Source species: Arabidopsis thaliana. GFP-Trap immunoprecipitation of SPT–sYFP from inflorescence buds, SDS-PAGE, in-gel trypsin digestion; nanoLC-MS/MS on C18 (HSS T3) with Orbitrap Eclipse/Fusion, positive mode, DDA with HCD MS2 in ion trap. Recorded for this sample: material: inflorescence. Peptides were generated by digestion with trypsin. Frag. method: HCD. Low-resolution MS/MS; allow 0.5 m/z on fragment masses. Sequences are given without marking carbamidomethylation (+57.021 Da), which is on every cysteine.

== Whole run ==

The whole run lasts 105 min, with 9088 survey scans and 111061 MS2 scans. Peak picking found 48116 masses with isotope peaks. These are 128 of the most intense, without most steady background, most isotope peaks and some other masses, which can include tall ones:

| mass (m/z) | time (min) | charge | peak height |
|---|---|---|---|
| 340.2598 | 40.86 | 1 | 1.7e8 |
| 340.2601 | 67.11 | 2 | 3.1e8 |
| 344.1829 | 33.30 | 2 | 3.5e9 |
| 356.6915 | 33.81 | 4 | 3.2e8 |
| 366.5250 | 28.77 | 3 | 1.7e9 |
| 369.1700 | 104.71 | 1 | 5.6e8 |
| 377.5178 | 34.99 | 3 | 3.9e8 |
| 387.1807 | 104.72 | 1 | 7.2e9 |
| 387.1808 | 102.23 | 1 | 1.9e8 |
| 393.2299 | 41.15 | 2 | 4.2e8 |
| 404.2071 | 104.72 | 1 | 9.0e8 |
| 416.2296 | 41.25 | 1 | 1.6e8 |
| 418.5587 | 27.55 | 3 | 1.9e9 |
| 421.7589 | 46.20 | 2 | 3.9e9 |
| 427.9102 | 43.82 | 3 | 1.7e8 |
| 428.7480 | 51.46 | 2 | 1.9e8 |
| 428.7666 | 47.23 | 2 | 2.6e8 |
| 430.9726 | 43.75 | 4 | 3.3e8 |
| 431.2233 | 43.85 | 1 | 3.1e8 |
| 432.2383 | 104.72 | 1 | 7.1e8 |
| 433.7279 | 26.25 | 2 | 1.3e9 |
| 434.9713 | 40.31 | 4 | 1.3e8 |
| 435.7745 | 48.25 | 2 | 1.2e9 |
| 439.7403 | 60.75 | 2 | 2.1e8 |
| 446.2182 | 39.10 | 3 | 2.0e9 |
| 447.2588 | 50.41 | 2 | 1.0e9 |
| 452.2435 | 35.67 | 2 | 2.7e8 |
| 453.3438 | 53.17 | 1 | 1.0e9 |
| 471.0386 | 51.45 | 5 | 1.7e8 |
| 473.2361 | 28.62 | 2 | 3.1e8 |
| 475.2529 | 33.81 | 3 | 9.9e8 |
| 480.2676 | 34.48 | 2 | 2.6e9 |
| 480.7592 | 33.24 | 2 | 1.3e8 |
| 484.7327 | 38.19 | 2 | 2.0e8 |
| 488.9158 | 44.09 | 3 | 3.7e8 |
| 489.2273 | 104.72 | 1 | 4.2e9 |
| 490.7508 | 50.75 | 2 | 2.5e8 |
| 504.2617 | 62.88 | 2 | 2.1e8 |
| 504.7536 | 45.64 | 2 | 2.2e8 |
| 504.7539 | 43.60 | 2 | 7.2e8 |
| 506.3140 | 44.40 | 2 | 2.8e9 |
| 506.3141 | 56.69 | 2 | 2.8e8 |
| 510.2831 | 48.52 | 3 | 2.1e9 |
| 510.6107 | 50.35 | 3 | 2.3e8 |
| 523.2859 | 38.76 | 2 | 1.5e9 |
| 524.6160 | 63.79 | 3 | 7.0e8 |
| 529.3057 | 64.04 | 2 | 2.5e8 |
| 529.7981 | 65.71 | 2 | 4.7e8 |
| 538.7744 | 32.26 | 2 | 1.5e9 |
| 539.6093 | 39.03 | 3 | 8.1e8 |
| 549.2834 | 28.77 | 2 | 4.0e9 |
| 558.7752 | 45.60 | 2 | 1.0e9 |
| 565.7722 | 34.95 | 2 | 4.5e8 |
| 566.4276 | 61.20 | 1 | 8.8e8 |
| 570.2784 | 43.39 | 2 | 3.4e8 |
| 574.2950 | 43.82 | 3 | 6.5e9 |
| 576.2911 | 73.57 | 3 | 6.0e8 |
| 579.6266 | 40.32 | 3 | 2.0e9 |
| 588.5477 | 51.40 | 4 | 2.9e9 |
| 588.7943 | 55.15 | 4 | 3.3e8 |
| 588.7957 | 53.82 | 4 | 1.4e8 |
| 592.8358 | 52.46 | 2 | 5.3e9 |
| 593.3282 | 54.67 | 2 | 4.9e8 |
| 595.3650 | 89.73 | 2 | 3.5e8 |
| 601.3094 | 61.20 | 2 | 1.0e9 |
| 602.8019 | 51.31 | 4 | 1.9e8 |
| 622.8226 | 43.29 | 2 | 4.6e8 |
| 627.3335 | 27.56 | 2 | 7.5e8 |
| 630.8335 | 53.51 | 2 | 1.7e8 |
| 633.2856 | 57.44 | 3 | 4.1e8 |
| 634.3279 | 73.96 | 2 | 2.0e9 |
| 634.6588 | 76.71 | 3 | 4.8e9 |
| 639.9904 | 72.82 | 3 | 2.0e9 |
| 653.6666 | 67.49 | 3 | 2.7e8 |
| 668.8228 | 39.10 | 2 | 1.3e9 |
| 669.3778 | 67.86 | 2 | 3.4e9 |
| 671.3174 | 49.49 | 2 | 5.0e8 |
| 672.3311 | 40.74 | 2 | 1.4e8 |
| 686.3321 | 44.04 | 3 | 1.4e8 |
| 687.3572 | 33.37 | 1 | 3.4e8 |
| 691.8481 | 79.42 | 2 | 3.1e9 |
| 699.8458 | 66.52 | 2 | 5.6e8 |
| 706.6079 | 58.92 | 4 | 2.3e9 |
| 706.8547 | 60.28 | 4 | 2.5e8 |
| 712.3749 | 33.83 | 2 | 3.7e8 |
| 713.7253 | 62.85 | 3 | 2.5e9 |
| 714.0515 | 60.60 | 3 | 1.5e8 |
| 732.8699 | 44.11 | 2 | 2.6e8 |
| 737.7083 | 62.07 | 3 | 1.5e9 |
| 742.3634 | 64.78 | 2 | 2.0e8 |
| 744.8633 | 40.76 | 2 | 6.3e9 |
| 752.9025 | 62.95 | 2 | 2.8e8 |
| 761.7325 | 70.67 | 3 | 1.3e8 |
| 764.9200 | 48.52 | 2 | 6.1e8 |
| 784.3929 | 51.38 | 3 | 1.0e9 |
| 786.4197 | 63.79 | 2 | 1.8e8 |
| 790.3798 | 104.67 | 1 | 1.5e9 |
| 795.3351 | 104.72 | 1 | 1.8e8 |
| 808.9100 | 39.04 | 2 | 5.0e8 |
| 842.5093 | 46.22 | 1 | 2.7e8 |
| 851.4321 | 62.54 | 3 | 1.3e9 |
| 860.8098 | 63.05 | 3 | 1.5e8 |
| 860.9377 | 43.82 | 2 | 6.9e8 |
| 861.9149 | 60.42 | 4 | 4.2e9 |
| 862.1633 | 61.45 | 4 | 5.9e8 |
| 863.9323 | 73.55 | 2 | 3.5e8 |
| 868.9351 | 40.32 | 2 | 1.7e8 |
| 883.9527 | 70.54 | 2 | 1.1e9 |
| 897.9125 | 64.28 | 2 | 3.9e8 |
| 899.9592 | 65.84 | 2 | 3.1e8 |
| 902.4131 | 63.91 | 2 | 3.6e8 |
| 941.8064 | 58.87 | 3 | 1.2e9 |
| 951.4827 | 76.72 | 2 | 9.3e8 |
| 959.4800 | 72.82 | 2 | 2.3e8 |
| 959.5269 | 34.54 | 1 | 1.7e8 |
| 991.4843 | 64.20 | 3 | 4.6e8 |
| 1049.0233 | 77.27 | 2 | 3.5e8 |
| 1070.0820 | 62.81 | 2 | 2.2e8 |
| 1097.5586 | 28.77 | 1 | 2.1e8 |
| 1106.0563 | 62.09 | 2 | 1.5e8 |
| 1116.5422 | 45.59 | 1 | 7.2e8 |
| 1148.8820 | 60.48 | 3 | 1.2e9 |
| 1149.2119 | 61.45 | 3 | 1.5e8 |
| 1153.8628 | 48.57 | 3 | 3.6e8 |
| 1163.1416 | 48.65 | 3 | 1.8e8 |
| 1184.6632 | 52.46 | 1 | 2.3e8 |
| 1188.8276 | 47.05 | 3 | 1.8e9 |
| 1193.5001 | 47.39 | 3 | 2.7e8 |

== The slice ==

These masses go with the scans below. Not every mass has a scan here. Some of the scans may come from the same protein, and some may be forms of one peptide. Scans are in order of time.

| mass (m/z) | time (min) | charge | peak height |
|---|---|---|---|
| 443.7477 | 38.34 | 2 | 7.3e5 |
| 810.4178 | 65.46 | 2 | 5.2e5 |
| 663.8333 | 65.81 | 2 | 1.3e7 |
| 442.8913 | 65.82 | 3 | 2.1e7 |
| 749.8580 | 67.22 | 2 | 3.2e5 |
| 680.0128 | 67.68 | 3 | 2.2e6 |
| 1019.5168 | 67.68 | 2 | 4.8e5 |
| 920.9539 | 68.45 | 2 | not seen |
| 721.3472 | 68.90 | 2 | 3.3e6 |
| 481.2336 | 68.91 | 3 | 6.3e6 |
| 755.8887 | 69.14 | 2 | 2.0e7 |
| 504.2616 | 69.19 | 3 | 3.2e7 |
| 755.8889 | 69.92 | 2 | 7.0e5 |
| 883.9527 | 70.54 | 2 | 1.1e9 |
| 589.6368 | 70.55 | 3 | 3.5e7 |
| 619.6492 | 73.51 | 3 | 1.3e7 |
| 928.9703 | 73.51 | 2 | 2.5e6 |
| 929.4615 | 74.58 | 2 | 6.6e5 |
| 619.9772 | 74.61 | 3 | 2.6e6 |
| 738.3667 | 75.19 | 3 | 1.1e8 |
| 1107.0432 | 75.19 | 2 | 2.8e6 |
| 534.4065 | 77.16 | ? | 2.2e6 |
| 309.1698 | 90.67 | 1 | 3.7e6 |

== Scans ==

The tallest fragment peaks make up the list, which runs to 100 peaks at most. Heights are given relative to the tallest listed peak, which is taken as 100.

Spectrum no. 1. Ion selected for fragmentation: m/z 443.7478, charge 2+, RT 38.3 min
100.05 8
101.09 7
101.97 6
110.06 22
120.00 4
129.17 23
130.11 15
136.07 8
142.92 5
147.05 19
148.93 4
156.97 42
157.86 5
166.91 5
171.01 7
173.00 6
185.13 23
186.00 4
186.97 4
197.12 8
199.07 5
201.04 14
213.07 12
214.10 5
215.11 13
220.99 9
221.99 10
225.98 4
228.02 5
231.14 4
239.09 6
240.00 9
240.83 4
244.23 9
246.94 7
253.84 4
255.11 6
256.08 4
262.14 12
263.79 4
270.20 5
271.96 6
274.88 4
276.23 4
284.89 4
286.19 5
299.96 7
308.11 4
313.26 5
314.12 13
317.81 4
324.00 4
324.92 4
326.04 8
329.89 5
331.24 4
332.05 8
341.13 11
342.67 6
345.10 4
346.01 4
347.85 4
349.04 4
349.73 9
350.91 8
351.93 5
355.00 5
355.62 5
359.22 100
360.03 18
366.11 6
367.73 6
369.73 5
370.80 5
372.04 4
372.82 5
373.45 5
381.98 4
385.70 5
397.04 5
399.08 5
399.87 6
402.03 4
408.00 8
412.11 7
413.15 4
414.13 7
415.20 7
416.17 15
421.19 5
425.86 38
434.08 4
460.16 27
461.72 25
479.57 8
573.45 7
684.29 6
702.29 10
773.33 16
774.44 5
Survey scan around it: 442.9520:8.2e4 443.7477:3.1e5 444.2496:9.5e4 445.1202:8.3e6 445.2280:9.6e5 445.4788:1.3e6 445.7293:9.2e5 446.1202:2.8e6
First choice: LAEITPDK, firm, 99%
Protein: Maltose/maltodextrin-binding periplasmic protein (malE, P0AEX9, Escherichia coli)
Fragment matches: y1 147.05 | a2 156.97 | b2 185.13 | y2 262.14 | a3 286.19 | b3 314.12 | y3-H2O 341.13 | y3 359.22 | y3 isotope 360.03 | y4 460.16 | y6-H2O 684.29 | y6 702.29 | y7 773.33 | y7 isotope 774.44

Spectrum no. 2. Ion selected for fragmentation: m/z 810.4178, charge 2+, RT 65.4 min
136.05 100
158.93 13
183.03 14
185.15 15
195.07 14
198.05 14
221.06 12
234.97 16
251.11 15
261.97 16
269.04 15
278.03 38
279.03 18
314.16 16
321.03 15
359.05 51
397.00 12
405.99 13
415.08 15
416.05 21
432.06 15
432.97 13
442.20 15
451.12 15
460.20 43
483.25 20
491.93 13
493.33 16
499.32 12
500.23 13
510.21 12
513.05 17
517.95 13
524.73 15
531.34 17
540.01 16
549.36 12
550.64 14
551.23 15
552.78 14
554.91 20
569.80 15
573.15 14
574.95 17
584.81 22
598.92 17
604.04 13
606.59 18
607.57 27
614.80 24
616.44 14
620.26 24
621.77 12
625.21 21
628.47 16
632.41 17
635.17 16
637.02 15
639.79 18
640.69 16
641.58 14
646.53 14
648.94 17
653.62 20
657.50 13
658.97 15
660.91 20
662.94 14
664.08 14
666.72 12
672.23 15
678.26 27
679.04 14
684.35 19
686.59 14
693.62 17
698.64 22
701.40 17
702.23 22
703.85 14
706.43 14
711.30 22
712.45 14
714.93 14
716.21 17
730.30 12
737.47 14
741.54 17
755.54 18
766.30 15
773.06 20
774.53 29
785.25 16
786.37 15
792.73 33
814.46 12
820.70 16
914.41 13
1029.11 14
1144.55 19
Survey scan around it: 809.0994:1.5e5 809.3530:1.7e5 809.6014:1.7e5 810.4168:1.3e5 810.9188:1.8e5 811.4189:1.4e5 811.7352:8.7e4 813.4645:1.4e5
Against scan 1, the neutral mass is about 733.34 Da heavier. The peaks in common include that scan's y2, y3, y4 and y6.
First choice: GGYAQSGLLAEITPDK, firm, 99%
Protein: Maltose/maltodextrin-binding periplasmic protein (malE, P0AEX9, Escherichia coli)
Fragment matches: imm. Y 136.05 | y2 261.97 | b3 278.03 | a4 321.03 | y3 359.05 | y4 460.20 | y5 573.15 | b7-NH3 604.04 | y6 702.23 | b8-H2O 716.21

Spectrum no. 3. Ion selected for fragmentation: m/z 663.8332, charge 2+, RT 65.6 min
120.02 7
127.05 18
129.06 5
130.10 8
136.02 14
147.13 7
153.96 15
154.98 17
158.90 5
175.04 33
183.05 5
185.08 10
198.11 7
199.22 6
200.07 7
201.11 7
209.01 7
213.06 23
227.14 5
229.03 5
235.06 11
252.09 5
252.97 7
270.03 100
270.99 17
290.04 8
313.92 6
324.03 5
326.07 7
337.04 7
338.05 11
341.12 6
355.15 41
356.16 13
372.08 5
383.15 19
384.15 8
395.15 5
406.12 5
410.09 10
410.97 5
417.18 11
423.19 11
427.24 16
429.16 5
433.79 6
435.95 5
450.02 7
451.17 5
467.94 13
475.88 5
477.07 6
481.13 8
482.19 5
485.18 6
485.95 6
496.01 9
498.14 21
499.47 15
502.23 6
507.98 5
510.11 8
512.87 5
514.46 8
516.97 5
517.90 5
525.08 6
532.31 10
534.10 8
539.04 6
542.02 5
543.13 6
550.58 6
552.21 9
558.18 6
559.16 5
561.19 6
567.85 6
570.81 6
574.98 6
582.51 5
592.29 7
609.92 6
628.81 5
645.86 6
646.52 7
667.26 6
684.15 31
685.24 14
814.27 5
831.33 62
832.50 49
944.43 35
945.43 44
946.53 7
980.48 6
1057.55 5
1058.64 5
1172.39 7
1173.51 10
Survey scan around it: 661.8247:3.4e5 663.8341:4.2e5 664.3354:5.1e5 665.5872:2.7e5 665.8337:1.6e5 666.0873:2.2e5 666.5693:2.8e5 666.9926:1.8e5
First choice: GPDIIFWAHDR, firm, 99%
Protein: Maltose/maltodextrin-binding periplasmic protein (malE, P0AEX9, Escherichia coli)
Fragment matches: imm. F 120.02 | a2 127.05 | b2 154.98 | y1 175.04 | b3-H2O 252.09 | b3 270.03 | y2 290.04 | a4 355.15 | b4 383.15 | y3-NH3 410.09 | y3 427.24 | y4-NH3 481.13 | y4 498.14 | y5-NH3 667.26 | y5 684.15 | y5 isotope 685.24 | y6-NH3 814.27 | y6 831.33 | y7 944.43 | y8 1057.55

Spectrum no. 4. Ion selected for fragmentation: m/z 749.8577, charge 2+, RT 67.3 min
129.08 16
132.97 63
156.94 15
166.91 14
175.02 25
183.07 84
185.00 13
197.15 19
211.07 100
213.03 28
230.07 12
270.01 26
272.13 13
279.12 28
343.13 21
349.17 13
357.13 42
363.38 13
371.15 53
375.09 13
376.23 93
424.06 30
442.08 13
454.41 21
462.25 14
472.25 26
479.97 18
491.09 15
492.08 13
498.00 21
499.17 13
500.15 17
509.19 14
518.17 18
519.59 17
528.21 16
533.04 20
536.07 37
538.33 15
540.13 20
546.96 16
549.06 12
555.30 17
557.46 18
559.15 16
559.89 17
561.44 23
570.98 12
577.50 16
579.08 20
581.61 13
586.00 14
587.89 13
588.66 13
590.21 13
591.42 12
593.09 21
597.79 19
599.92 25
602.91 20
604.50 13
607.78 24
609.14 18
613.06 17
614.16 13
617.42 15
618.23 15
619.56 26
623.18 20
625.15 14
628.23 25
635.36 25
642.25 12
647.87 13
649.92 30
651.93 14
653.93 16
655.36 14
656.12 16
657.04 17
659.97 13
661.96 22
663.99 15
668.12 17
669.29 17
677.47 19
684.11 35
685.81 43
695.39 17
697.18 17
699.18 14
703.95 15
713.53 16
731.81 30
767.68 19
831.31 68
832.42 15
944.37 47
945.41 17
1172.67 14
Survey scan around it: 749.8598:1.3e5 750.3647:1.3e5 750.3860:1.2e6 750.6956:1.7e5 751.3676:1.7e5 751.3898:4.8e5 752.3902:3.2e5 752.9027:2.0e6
Against scan 3, the neutral mass is about 172.05 Da heavier. Shared peaks include that scan's y1, y4, y5, y6 and y7. Moved by the same mass: scan 3's b3 to 442.08 (b5 here), b4 to 555.30 (b6 here).
First choice: GDGPDIIFWAHDR, firm, 99%
Protein: Maltose/maltodextrin-binding periplasmic protein (malE, P0AEX9, Escherichia coli)
Fragment matches: y1-H2O 156.94 | y1 175.02 | b3 230.07 | b5-H2O 424.06 | b5 442.08 | y4 498.00 | b6 555.30 | y10++ 635.36 | y11++ 663.99 | b7 668.12 | y5 684.11 | y6 831.31 | y6 isotope 832.42 | y7 944.37 | y7 isotope 945.41 | y9 1172.67

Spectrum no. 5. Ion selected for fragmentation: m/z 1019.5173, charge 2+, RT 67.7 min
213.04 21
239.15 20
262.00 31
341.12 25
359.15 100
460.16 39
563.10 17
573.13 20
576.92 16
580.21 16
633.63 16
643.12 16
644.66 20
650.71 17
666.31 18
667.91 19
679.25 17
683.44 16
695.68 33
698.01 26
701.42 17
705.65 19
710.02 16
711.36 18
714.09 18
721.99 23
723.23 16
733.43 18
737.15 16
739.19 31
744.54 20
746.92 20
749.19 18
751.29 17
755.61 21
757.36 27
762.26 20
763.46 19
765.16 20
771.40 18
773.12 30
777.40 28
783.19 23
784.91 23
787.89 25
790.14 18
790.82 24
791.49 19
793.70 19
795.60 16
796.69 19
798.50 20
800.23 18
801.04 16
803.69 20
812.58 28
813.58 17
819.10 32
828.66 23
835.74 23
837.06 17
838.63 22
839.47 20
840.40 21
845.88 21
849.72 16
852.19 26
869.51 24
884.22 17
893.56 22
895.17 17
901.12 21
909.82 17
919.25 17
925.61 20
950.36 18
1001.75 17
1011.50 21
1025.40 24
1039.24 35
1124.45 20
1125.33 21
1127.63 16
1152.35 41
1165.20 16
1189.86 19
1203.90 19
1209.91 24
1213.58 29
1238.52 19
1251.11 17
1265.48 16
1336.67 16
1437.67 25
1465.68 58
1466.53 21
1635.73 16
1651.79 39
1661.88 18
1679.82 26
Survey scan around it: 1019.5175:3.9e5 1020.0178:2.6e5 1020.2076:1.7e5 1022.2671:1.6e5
Compared with scan 2, the neutral mass is about 418.20 Da heavier. Shared peaks include scan 2's y2, y3, y4 and y5.
First choice: DRFGGYAQSGLLAEITPDK, firm, 99%
Protein: Maltose/maltodextrin-binding periplasmic protein (malE, P0AEX9, Escherichia coli)
Fragment matches: y2 262.00 | y3-H2O 341.12 | y3 359.15 | y4 460.16 | y5 573.13 | b6-NH3 679.25 | a7 739.19 | b7-H2O 749.19 | y7 773.12 | b8 895.17 | b10 1039.24 | b11 1152.35 | b12 1265.48 | b13 1336.67 | b14 1465.68 | b14 isotope 1466.53 | b16 1679.82

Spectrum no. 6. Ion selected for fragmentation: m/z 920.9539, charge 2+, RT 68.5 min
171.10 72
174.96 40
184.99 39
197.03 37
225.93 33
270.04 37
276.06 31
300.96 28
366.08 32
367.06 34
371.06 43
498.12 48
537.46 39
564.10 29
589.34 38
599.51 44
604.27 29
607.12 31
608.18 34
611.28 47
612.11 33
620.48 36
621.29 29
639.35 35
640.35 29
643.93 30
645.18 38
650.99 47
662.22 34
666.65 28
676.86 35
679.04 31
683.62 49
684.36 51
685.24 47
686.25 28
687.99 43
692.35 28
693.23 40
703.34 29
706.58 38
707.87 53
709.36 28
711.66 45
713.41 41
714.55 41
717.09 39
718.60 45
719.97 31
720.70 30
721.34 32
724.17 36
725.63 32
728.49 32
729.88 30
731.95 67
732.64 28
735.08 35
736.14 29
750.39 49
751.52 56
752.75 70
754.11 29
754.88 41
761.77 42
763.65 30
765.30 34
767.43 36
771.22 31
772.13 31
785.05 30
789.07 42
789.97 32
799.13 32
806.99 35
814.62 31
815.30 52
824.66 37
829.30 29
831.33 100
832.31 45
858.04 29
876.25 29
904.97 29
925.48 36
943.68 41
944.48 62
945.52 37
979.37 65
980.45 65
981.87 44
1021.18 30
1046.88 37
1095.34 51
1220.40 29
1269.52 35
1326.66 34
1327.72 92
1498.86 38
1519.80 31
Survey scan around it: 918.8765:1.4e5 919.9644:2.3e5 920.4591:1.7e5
Against scan 4, this peptide measures about 342.19 Da heavier. The peaks in common include scan 4's y4, y5, y6 and y7.
First choice: VAATGDGPDIIFWAHDR, good, 90%
Protein: Maltose/maltodextrin-binding periplasmic protein (malE, P0AEX9, Escherichia coli)
Fragment matches: b2 171.10 | y4 498.12 | y5 684.36 | y12++ 721.34 | y6 831.33 | y6 isotope 832.31 | y7 944.48 | y7 isotope 945.52 | y10 1269.52 | y11 1326.66

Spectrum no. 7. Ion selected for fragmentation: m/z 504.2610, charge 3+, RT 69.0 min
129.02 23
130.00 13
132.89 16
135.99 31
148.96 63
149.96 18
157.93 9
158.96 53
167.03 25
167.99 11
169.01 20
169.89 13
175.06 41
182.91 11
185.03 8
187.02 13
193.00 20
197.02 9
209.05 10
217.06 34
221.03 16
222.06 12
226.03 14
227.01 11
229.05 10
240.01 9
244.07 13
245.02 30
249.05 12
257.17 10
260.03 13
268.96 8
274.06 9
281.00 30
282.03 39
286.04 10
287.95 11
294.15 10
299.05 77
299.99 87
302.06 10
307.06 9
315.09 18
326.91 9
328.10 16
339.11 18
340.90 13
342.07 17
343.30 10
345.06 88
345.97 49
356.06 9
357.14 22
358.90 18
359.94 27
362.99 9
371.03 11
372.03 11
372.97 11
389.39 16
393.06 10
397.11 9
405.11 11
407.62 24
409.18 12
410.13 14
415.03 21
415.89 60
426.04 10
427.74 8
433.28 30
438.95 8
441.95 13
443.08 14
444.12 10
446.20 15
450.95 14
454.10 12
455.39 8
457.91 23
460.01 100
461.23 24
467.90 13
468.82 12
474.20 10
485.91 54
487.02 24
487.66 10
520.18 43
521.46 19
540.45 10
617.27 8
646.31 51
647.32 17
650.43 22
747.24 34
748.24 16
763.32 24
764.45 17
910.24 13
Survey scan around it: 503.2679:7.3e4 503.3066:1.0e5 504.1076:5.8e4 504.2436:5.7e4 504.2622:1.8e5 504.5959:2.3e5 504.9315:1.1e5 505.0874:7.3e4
First choice: DKLYPFTWDAVR, firm, 99%
Protein: Maltose/maltodextrin-binding periplasmic protein (malE, P0AEX9, Escherichia coli)
Fragment matches: imm. Y 135.99 | imm. W 158.96 | y1 175.06 | b2-H2O 226.03 | b2 244.07 | y2 274.06 | b3-H2O 339.11 | y3 345.06 | b3 357.14 | b7++ 433.28 | y4 460.01 | b4 520.18 | b5 617.27 | y5 646.31 | y5 isotope 647.32 | y6 747.24 | y6 isotope 748.24

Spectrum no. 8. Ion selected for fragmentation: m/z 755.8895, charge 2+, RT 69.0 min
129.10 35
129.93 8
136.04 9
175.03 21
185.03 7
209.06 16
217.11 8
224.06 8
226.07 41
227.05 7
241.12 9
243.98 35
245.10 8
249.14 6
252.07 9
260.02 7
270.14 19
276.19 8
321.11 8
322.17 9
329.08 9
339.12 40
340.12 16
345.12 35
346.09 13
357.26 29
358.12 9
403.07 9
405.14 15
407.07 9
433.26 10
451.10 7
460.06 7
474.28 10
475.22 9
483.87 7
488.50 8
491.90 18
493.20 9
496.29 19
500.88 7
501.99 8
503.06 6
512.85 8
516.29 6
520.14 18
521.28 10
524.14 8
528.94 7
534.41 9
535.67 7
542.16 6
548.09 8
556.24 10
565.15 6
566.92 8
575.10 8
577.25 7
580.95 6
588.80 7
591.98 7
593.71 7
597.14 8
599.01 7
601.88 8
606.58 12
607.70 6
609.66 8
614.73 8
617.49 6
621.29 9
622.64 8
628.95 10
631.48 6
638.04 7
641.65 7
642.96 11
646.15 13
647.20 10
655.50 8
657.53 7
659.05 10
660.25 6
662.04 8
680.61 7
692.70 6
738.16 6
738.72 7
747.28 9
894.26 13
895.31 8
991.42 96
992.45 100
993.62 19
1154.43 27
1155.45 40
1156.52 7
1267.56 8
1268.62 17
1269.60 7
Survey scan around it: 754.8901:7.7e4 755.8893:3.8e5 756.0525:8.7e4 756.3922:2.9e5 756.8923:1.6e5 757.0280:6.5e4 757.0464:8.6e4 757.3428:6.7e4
The same neutral mass as scan 7, in a different charge state and at about the same time. The peaks in common include that scan's b2, b4, b7++, y1, y3, y4 and y5.
First choice: DKLYPFTWDAVR, firm, 99%
Protein: Maltose/maltodextrin-binding periplasmic protein (malE, P0AEX9, Escherichia coli)
Fragment matches: imm. Y 136.04 | y1 175.03 | b2-H2O 226.07 | b2 243.98 | a3 329.08 | b3-H2O 339.12 | y3 345.12 | b7++ 433.26 | y4 460.06 | y8++ 496.29 | b4 520.14 | y5 646.15 | y7 894.26 | y7 isotope 895.31 | y8 991.42 | y9 1154.43 | y10 1267.56

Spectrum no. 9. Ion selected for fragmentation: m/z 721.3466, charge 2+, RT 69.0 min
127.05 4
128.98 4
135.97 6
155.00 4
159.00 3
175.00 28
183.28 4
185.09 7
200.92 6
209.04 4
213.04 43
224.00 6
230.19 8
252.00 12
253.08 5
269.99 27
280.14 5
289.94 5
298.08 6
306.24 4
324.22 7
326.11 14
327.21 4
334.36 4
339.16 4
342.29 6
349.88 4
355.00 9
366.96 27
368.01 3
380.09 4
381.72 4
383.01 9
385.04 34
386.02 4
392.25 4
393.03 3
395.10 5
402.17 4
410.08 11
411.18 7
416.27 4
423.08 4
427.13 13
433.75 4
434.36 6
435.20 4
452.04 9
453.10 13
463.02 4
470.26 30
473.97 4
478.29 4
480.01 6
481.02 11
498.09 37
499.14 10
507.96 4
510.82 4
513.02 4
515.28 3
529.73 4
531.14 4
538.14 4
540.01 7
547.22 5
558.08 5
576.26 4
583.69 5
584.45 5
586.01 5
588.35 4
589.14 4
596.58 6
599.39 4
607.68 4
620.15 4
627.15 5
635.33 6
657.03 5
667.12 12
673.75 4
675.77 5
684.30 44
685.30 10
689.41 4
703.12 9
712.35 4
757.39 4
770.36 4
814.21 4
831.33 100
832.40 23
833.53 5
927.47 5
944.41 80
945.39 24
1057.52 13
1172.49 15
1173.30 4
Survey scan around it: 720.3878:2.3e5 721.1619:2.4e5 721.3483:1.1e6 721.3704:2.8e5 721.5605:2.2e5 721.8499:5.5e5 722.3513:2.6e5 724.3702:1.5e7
Compared with scan 4, this peptide measures about 57.02 Da lighter. Shared peaks include scan 4's y1, y5, y6, y7 and y9. Moved by the same mass: scan 4's b5 to 385.04 (b4 here).
First choice: DGPDIIFWAHDR, firm, 99%
Protein: Maltose/maltodextrin-binding periplasmic protein (malE, P0AEX9, Escherichia coli)
Fragment matches: b2-H2O 155.00 | imm. W 159.00 | y1 175.00 | b3-H2O 252.00 | b3 269.99 | b4-H2O 366.96 | b4-H2O isotope 368.01 | b4 385.04 | b4 isotope 386.02 | y3-NH3 410.08 | y3 427.13 | a5 470.26 | y4 or b5 498.09 | y5-NH3 667.12 | y5 684.30 | y5 isotope 685.30 | y6 831.33 | y6 isotope 832.40 | y7 944.41 | y7 isotope 945.39 | y8 1057.52 | y9 1172.49 | y9 isotope 1173.30

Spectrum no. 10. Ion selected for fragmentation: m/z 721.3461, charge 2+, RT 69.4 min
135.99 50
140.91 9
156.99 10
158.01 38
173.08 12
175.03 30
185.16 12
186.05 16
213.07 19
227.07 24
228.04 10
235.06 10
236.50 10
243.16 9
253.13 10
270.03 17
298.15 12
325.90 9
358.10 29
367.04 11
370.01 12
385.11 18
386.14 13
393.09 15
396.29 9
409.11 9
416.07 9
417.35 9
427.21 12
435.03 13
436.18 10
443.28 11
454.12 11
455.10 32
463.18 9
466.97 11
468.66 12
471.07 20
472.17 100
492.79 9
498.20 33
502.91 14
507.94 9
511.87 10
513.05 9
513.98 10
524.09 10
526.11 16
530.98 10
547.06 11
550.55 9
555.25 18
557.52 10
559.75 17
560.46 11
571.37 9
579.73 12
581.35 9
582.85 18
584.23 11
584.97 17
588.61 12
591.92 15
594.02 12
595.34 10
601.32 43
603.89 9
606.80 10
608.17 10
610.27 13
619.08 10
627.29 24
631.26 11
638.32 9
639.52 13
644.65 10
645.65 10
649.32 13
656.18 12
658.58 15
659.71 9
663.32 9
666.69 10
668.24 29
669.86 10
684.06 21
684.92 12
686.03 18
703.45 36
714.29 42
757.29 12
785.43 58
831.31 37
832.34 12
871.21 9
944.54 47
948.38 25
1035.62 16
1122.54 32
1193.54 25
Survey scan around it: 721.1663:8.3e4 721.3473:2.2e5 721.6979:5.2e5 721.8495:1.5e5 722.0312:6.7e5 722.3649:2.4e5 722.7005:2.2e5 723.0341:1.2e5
The same precursor as scan 9 and at about the same time. Recurring here: that scan's b3, b4, y1, y3, y6 and y7.
First choice: DGPDIIFWAHDR, good, 90%
Protein: Maltose/maltodextrin-binding periplasmic protein (malE, P0AEX9, Escherichia coli)
Fragment matches: y1-H2O 156.99 | b2 173.08 | y1 175.03 | b3 270.03 | b4-H2O 367.04 | b4 385.11 | y3 427.21 | y4 or b5 498.20 | y6 831.31 | y6 isotope 832.34 | y7 944.54

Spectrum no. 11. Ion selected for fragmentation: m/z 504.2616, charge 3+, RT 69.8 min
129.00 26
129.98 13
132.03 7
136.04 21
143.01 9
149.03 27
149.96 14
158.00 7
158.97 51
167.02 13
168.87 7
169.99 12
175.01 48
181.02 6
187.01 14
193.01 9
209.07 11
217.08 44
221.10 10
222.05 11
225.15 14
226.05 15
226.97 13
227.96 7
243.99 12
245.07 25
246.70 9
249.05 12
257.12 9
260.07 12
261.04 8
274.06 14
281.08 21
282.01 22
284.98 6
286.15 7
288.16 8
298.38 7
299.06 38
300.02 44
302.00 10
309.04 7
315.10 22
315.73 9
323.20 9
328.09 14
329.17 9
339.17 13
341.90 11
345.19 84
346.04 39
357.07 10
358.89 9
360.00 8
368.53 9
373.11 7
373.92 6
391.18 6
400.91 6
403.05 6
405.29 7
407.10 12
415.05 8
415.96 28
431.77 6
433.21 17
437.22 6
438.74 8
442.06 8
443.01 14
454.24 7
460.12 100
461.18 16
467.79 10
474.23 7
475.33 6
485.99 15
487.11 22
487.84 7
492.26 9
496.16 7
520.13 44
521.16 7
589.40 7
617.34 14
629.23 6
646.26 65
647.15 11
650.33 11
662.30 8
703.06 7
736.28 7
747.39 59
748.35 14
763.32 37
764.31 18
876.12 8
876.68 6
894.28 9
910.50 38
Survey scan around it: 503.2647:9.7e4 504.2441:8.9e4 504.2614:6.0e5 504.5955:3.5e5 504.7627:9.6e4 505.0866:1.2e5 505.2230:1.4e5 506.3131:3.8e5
The same neutral mass as scan 8, in a different charge state. Recurring here: scan 8's b4, b7++, y1, y3, y4, y5, y7 and y8++.
First choice: DKLYPFTWDAVR, firm, 99%
Protein: Maltose/maltodextrin-binding periplasmic protein (malE, P0AEX9, Escherichia coli)
Fragment matches: imm. Y 136.04 | y1-NH3 158.00 | imm. W 158.97 | y1 175.01 | b2-H2O 226.05 | b2 243.99 | y2-NH3 257.12 | y2 274.06 | y3-NH3 328.09 | b3-H2O 339.17 | y3 345.19 | b3 357.07 | b7++ 433.21 | y4 460.12 | y4 isotope 461.18 | y8++ 496.16 | b4 520.13 | b4 isotope 521.16 | b5 617.34 | y5-NH3 629.23 | y5 646.26 | y5 isotope 647.15 | y6 747.39 | y6 isotope 748.35 | y7 894.28

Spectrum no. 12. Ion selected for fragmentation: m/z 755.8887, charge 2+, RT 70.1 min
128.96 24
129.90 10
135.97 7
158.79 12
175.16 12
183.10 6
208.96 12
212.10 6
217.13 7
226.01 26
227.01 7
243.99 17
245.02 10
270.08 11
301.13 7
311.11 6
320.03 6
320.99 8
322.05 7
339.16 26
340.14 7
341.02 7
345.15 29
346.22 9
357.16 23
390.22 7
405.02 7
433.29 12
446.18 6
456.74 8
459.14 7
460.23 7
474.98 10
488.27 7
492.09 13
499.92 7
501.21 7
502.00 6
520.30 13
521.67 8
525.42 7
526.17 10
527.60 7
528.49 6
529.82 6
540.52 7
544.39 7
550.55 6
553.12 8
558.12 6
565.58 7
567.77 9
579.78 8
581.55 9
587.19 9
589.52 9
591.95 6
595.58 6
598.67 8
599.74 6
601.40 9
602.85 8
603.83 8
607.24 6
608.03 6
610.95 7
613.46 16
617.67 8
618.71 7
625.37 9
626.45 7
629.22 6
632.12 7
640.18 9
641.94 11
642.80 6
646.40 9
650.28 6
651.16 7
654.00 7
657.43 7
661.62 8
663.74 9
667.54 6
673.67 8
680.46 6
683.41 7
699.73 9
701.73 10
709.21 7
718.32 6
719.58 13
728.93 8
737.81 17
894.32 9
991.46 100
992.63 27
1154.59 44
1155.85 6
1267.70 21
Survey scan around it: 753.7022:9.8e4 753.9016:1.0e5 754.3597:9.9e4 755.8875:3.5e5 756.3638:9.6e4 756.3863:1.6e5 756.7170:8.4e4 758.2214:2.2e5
The same neutral mass as scan 11, in a different charge state and at about the same time. Recurring here: that scan's b3, b4, b7++, y1, y3, y4, y5 and y7.
First choice: DKLYPFTWDAVR, firm, 99%
Protein: Maltose/maltodextrin-binding periplasmic protein (malE, P0AEX9, Escherichia coli)
Fragment matches: imm. Y 135.97 | y1 175.16 | b2-H2O 226.01 | b2 243.99 | b3-H2O 339.16 | y3 345.15 | b3 357.16 | b7++ 433.29 | y4 460.23 | b4 520.30 | y5-NH3 629.22 | y5 646.40 | y7 894.32 | y8 991.46 | y8 isotope 992.63 | y9 1154.59 | y10 1267.70

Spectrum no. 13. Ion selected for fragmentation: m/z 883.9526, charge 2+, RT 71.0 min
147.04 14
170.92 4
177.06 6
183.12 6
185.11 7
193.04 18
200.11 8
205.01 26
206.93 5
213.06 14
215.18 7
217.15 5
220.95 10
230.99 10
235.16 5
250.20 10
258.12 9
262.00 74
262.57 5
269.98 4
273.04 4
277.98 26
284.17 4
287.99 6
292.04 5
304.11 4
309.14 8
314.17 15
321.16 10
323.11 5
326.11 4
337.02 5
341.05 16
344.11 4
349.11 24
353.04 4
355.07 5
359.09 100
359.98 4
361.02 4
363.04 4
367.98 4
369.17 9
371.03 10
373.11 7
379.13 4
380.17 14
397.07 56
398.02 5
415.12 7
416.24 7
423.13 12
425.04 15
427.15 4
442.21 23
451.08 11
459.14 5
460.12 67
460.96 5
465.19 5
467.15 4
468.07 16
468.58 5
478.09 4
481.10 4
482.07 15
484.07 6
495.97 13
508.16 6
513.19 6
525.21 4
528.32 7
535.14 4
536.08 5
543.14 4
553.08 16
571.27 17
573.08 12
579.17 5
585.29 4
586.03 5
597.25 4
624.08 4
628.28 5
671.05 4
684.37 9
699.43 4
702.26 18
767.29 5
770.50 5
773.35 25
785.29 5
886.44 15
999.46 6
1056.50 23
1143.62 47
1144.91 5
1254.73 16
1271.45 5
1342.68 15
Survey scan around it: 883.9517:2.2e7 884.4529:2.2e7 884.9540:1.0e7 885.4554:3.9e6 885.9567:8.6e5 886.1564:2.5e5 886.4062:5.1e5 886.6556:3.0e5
Against scan 2, this peptide measures about 147.07 Da heavier. Shared peaks include scan 2's y3, y4 and y6. Shifted by that mass: that scan's b3 to 425.04 (b4 here).
First choice: FGGYAQSGLLAEITPDK, firm, 99%
Protein: Maltose/maltodextrin-binding periplasmic protein (malE, P0AEX9, Escherichia coli)
Fragment matches: y1 147.04 | a2 177.06 | b2 205.01 | b3 or y2 262.00 | y3-H2O 341.05 | y3 359.09 | y3 isotope 359.98 | a4 397.07 | b4 425.04 | y4-H2O 442.21 | y4 460.12 | y4 isotope 460.96 | a5 468.07 | b5-H2O 478.09 | y6 702.26 | y7 773.35 | y8 886.44 | y9 999.46 | y10 1056.50 | y11 1143.62 | y13 1342.68

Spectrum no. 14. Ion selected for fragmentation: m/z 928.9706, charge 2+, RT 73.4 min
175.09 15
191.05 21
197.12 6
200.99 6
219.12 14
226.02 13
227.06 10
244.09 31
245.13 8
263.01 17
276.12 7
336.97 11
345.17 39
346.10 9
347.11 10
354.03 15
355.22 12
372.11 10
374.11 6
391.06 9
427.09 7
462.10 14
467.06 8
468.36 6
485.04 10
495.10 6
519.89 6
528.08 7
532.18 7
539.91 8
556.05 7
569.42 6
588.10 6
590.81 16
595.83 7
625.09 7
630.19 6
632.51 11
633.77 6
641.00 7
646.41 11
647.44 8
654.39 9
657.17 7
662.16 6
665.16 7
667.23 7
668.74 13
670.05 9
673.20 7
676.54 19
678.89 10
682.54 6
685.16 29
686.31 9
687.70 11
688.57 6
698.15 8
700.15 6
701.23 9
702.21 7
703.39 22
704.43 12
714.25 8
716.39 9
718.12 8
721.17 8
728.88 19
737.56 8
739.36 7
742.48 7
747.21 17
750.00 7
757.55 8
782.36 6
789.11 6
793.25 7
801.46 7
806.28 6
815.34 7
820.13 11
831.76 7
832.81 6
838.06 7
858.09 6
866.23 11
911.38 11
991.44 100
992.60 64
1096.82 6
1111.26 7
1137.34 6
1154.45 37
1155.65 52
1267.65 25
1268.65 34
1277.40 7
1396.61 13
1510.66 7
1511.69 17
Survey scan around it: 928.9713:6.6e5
Relative to scan 8, the neutral mass is about 346.16 Da heavier. Shared peaks include that scan's y1, y3, y5, y8, y9 and y10. Shifted by that mass: scan 8's b4 to 866.23 (b7 here).
First choice: AFQDKLYPFTWDAVR, firm, 99%
Protein: Maltose/maltodextrin-binding periplasmic protein (malE, P0AEX9, Escherichia coli)
Fragment matches: y1 175.09 | a2 191.05 | b2-H2O 200.99 | b2 219.12 | y3 345.17 | b3 347.11 | b4 462.10 | y5 646.41 | b6-H2O 685.16 | b6 703.39 | b6 isotope 704.43 | y6 747.21 | y13++ 820.13 | b7 866.23 | y8 991.44 | y8 isotope 992.60 | y9 1154.45 | y10 1267.65 | y12 1510.66

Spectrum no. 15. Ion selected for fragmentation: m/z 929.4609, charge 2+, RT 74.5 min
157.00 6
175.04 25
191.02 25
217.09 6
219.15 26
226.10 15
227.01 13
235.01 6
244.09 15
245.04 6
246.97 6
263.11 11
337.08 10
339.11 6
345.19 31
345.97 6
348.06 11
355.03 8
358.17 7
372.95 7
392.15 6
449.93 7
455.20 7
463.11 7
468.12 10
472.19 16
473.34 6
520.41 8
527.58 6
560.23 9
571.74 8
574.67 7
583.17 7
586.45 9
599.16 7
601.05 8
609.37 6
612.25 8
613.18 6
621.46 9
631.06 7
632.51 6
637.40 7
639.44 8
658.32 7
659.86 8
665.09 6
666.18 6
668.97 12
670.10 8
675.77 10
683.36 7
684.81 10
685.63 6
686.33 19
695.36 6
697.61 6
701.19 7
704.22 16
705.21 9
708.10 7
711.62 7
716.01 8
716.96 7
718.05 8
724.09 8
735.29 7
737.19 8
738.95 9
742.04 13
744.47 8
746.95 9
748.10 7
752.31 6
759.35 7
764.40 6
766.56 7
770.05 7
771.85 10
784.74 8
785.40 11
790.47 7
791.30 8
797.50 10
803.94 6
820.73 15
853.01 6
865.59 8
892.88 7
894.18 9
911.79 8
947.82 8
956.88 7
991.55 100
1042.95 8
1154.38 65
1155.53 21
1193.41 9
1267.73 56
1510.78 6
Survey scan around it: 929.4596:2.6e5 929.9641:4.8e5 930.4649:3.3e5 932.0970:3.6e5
Against scan 14, the neutral mass is about 0.98 Da heavier. Recurring here: that scan's b2, y1, y3, y8, y9, y10 and y12.
First choice: AFQ(deam)DKLYPFTWDAVR, firm, 99%
Protein: Maltose/maltodextrin-binding periplasmic protein (malE, P0AEX9, Escherichia coli)
Fragment matches: y1-H2O 157.00 | y1 175.04 | a2 191.02 | b2 219.15 | y3 345.19 | b3 348.06 | b4 463.11 | b6-H2O 686.33 | b6 704.22 | b6 isotope 705.21 | y13++ 820.73 | y14++ or y7 894.18 | y8 991.55 | y9 1154.38 | y9 isotope 1155.53 | y10 1267.73 | y12 1510.78

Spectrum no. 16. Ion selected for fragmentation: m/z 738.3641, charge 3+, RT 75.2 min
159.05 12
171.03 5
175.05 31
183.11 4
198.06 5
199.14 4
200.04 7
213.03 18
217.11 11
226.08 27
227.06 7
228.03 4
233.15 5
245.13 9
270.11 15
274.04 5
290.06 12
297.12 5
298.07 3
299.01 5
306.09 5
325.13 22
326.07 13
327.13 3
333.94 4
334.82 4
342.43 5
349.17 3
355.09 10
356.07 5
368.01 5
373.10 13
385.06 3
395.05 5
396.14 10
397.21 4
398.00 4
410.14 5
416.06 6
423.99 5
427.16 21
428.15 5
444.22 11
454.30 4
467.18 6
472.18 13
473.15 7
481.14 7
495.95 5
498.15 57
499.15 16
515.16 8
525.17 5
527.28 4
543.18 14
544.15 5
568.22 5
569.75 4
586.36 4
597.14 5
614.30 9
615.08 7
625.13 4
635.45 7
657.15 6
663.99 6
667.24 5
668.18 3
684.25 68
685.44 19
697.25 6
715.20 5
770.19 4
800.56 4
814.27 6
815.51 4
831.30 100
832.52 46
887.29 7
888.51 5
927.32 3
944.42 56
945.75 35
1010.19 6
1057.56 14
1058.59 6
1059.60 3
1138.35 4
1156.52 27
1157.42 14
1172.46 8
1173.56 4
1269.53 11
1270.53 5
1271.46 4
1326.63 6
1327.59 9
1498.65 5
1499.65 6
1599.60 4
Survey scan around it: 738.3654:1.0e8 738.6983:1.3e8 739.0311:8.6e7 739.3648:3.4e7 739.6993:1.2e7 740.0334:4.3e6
Compared with scan 6, this peptide measures about 372.18 Da heavier. Recurring here: scan 6's y4, y5, y6 and y11. Shifted by that mass: scan 6's b2 to 543.18 (b5 here).
First choice: FPQVAATGDGPDIIFWAHDR, firm, 99%
Protein: Maltose/maltodextrin-binding periplasmic protein (malE, P0AEX9, Escherichia coli)
Fragment matches: imm. W 159.05 | y1 175.05 | a2 217.11 | b2 245.13 | y2 290.06 | b3-H2O 355.09 | b3 373.10 | y3-NH3 410.14 | y3 427.16 | y3 isotope 428.15 | a4 or b9++ 444.22 | b4 472.18 | y4 498.15 | y4 isotope 499.15 | a5 515.16 | b5-H2O 525.17 | b5 543.18 | b5 isotope 544.15 | b6 614.30 | y11++ 663.99 | y5-NH3 667.24 | y5 684.25 | y5 isotope 685.44 | y14++ 800.56 | y6-NH3 814.27 | y6 831.30 | b9 887.29 | y7 or b10 944.42 | y8 1057.56 | y8 isotope 1058.59 | b12 1156.52 | b12 isotope 1157.42 | y9 1172.46 | y9 isotope 1173.56 | y10 or b13 1269.53 | y11 1326.63 | y13 1498.65 | y14 1599.60

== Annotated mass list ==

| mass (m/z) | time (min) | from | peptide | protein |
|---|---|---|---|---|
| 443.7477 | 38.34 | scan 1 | LAEITPDK | malE |
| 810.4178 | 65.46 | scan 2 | GGYAQSGLLAEITPDK | malE |
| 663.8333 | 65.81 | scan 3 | GPDIIFWAHDR | malE |
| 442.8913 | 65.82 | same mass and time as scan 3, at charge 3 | GPDIIFWAHDR | malE |
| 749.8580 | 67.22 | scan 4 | GDGPDIIFWAHDR | malE |
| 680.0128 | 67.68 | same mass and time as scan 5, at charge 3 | DRFGGYAQSGLLAEITPDK | malE |
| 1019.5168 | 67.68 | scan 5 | DRFGGYAQSGLLAEITPDK | malE |
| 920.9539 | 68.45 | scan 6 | VAATGDGPDIIFWAHDR | malE |
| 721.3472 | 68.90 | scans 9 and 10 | DGPDIIFWAHDR | malE |
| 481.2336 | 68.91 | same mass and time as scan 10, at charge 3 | DGPDIIFWAHDR | malE |
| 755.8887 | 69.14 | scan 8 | DKLYPFTWDAVR | malE |
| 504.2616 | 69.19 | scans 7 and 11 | DKLYPFTWDAVR | malE |
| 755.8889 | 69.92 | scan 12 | DKLYPFTWDAVR | malE |
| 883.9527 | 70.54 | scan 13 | FGGYAQSGLLAEITPDK | malE |
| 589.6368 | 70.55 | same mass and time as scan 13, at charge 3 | FGGYAQSGLLAEITPDK | malE |
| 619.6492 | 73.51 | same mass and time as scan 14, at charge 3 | AFQDKLYPFTWDAVR | malE |
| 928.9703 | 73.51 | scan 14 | AFQDKLYPFTWDAVR | malE |
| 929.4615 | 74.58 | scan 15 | AFQ(deam)DKLYPFTWDAVR | malE |
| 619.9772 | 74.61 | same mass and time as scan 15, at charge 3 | AFQ(deam)DKLYPFTWDAVR | malE |
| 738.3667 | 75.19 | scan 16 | FPQVAATGDGPDIIFWAHDR | malE |
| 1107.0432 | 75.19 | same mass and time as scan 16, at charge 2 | FPQVAATGDGPDIIFWAHDR | malE |
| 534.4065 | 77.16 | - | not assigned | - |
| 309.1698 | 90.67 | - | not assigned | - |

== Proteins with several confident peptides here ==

- Scans 1, 2, 3, 4, 5, 6, 7, 8, 9, 10, 11, 12, 13, 14, 15 and 16: 11 peptides of Maltose/maltodextrin-binding periplasmic protein (malE, P0AEX9, Escherichia coli). These scans cover residues 73-124 of its 396 residues.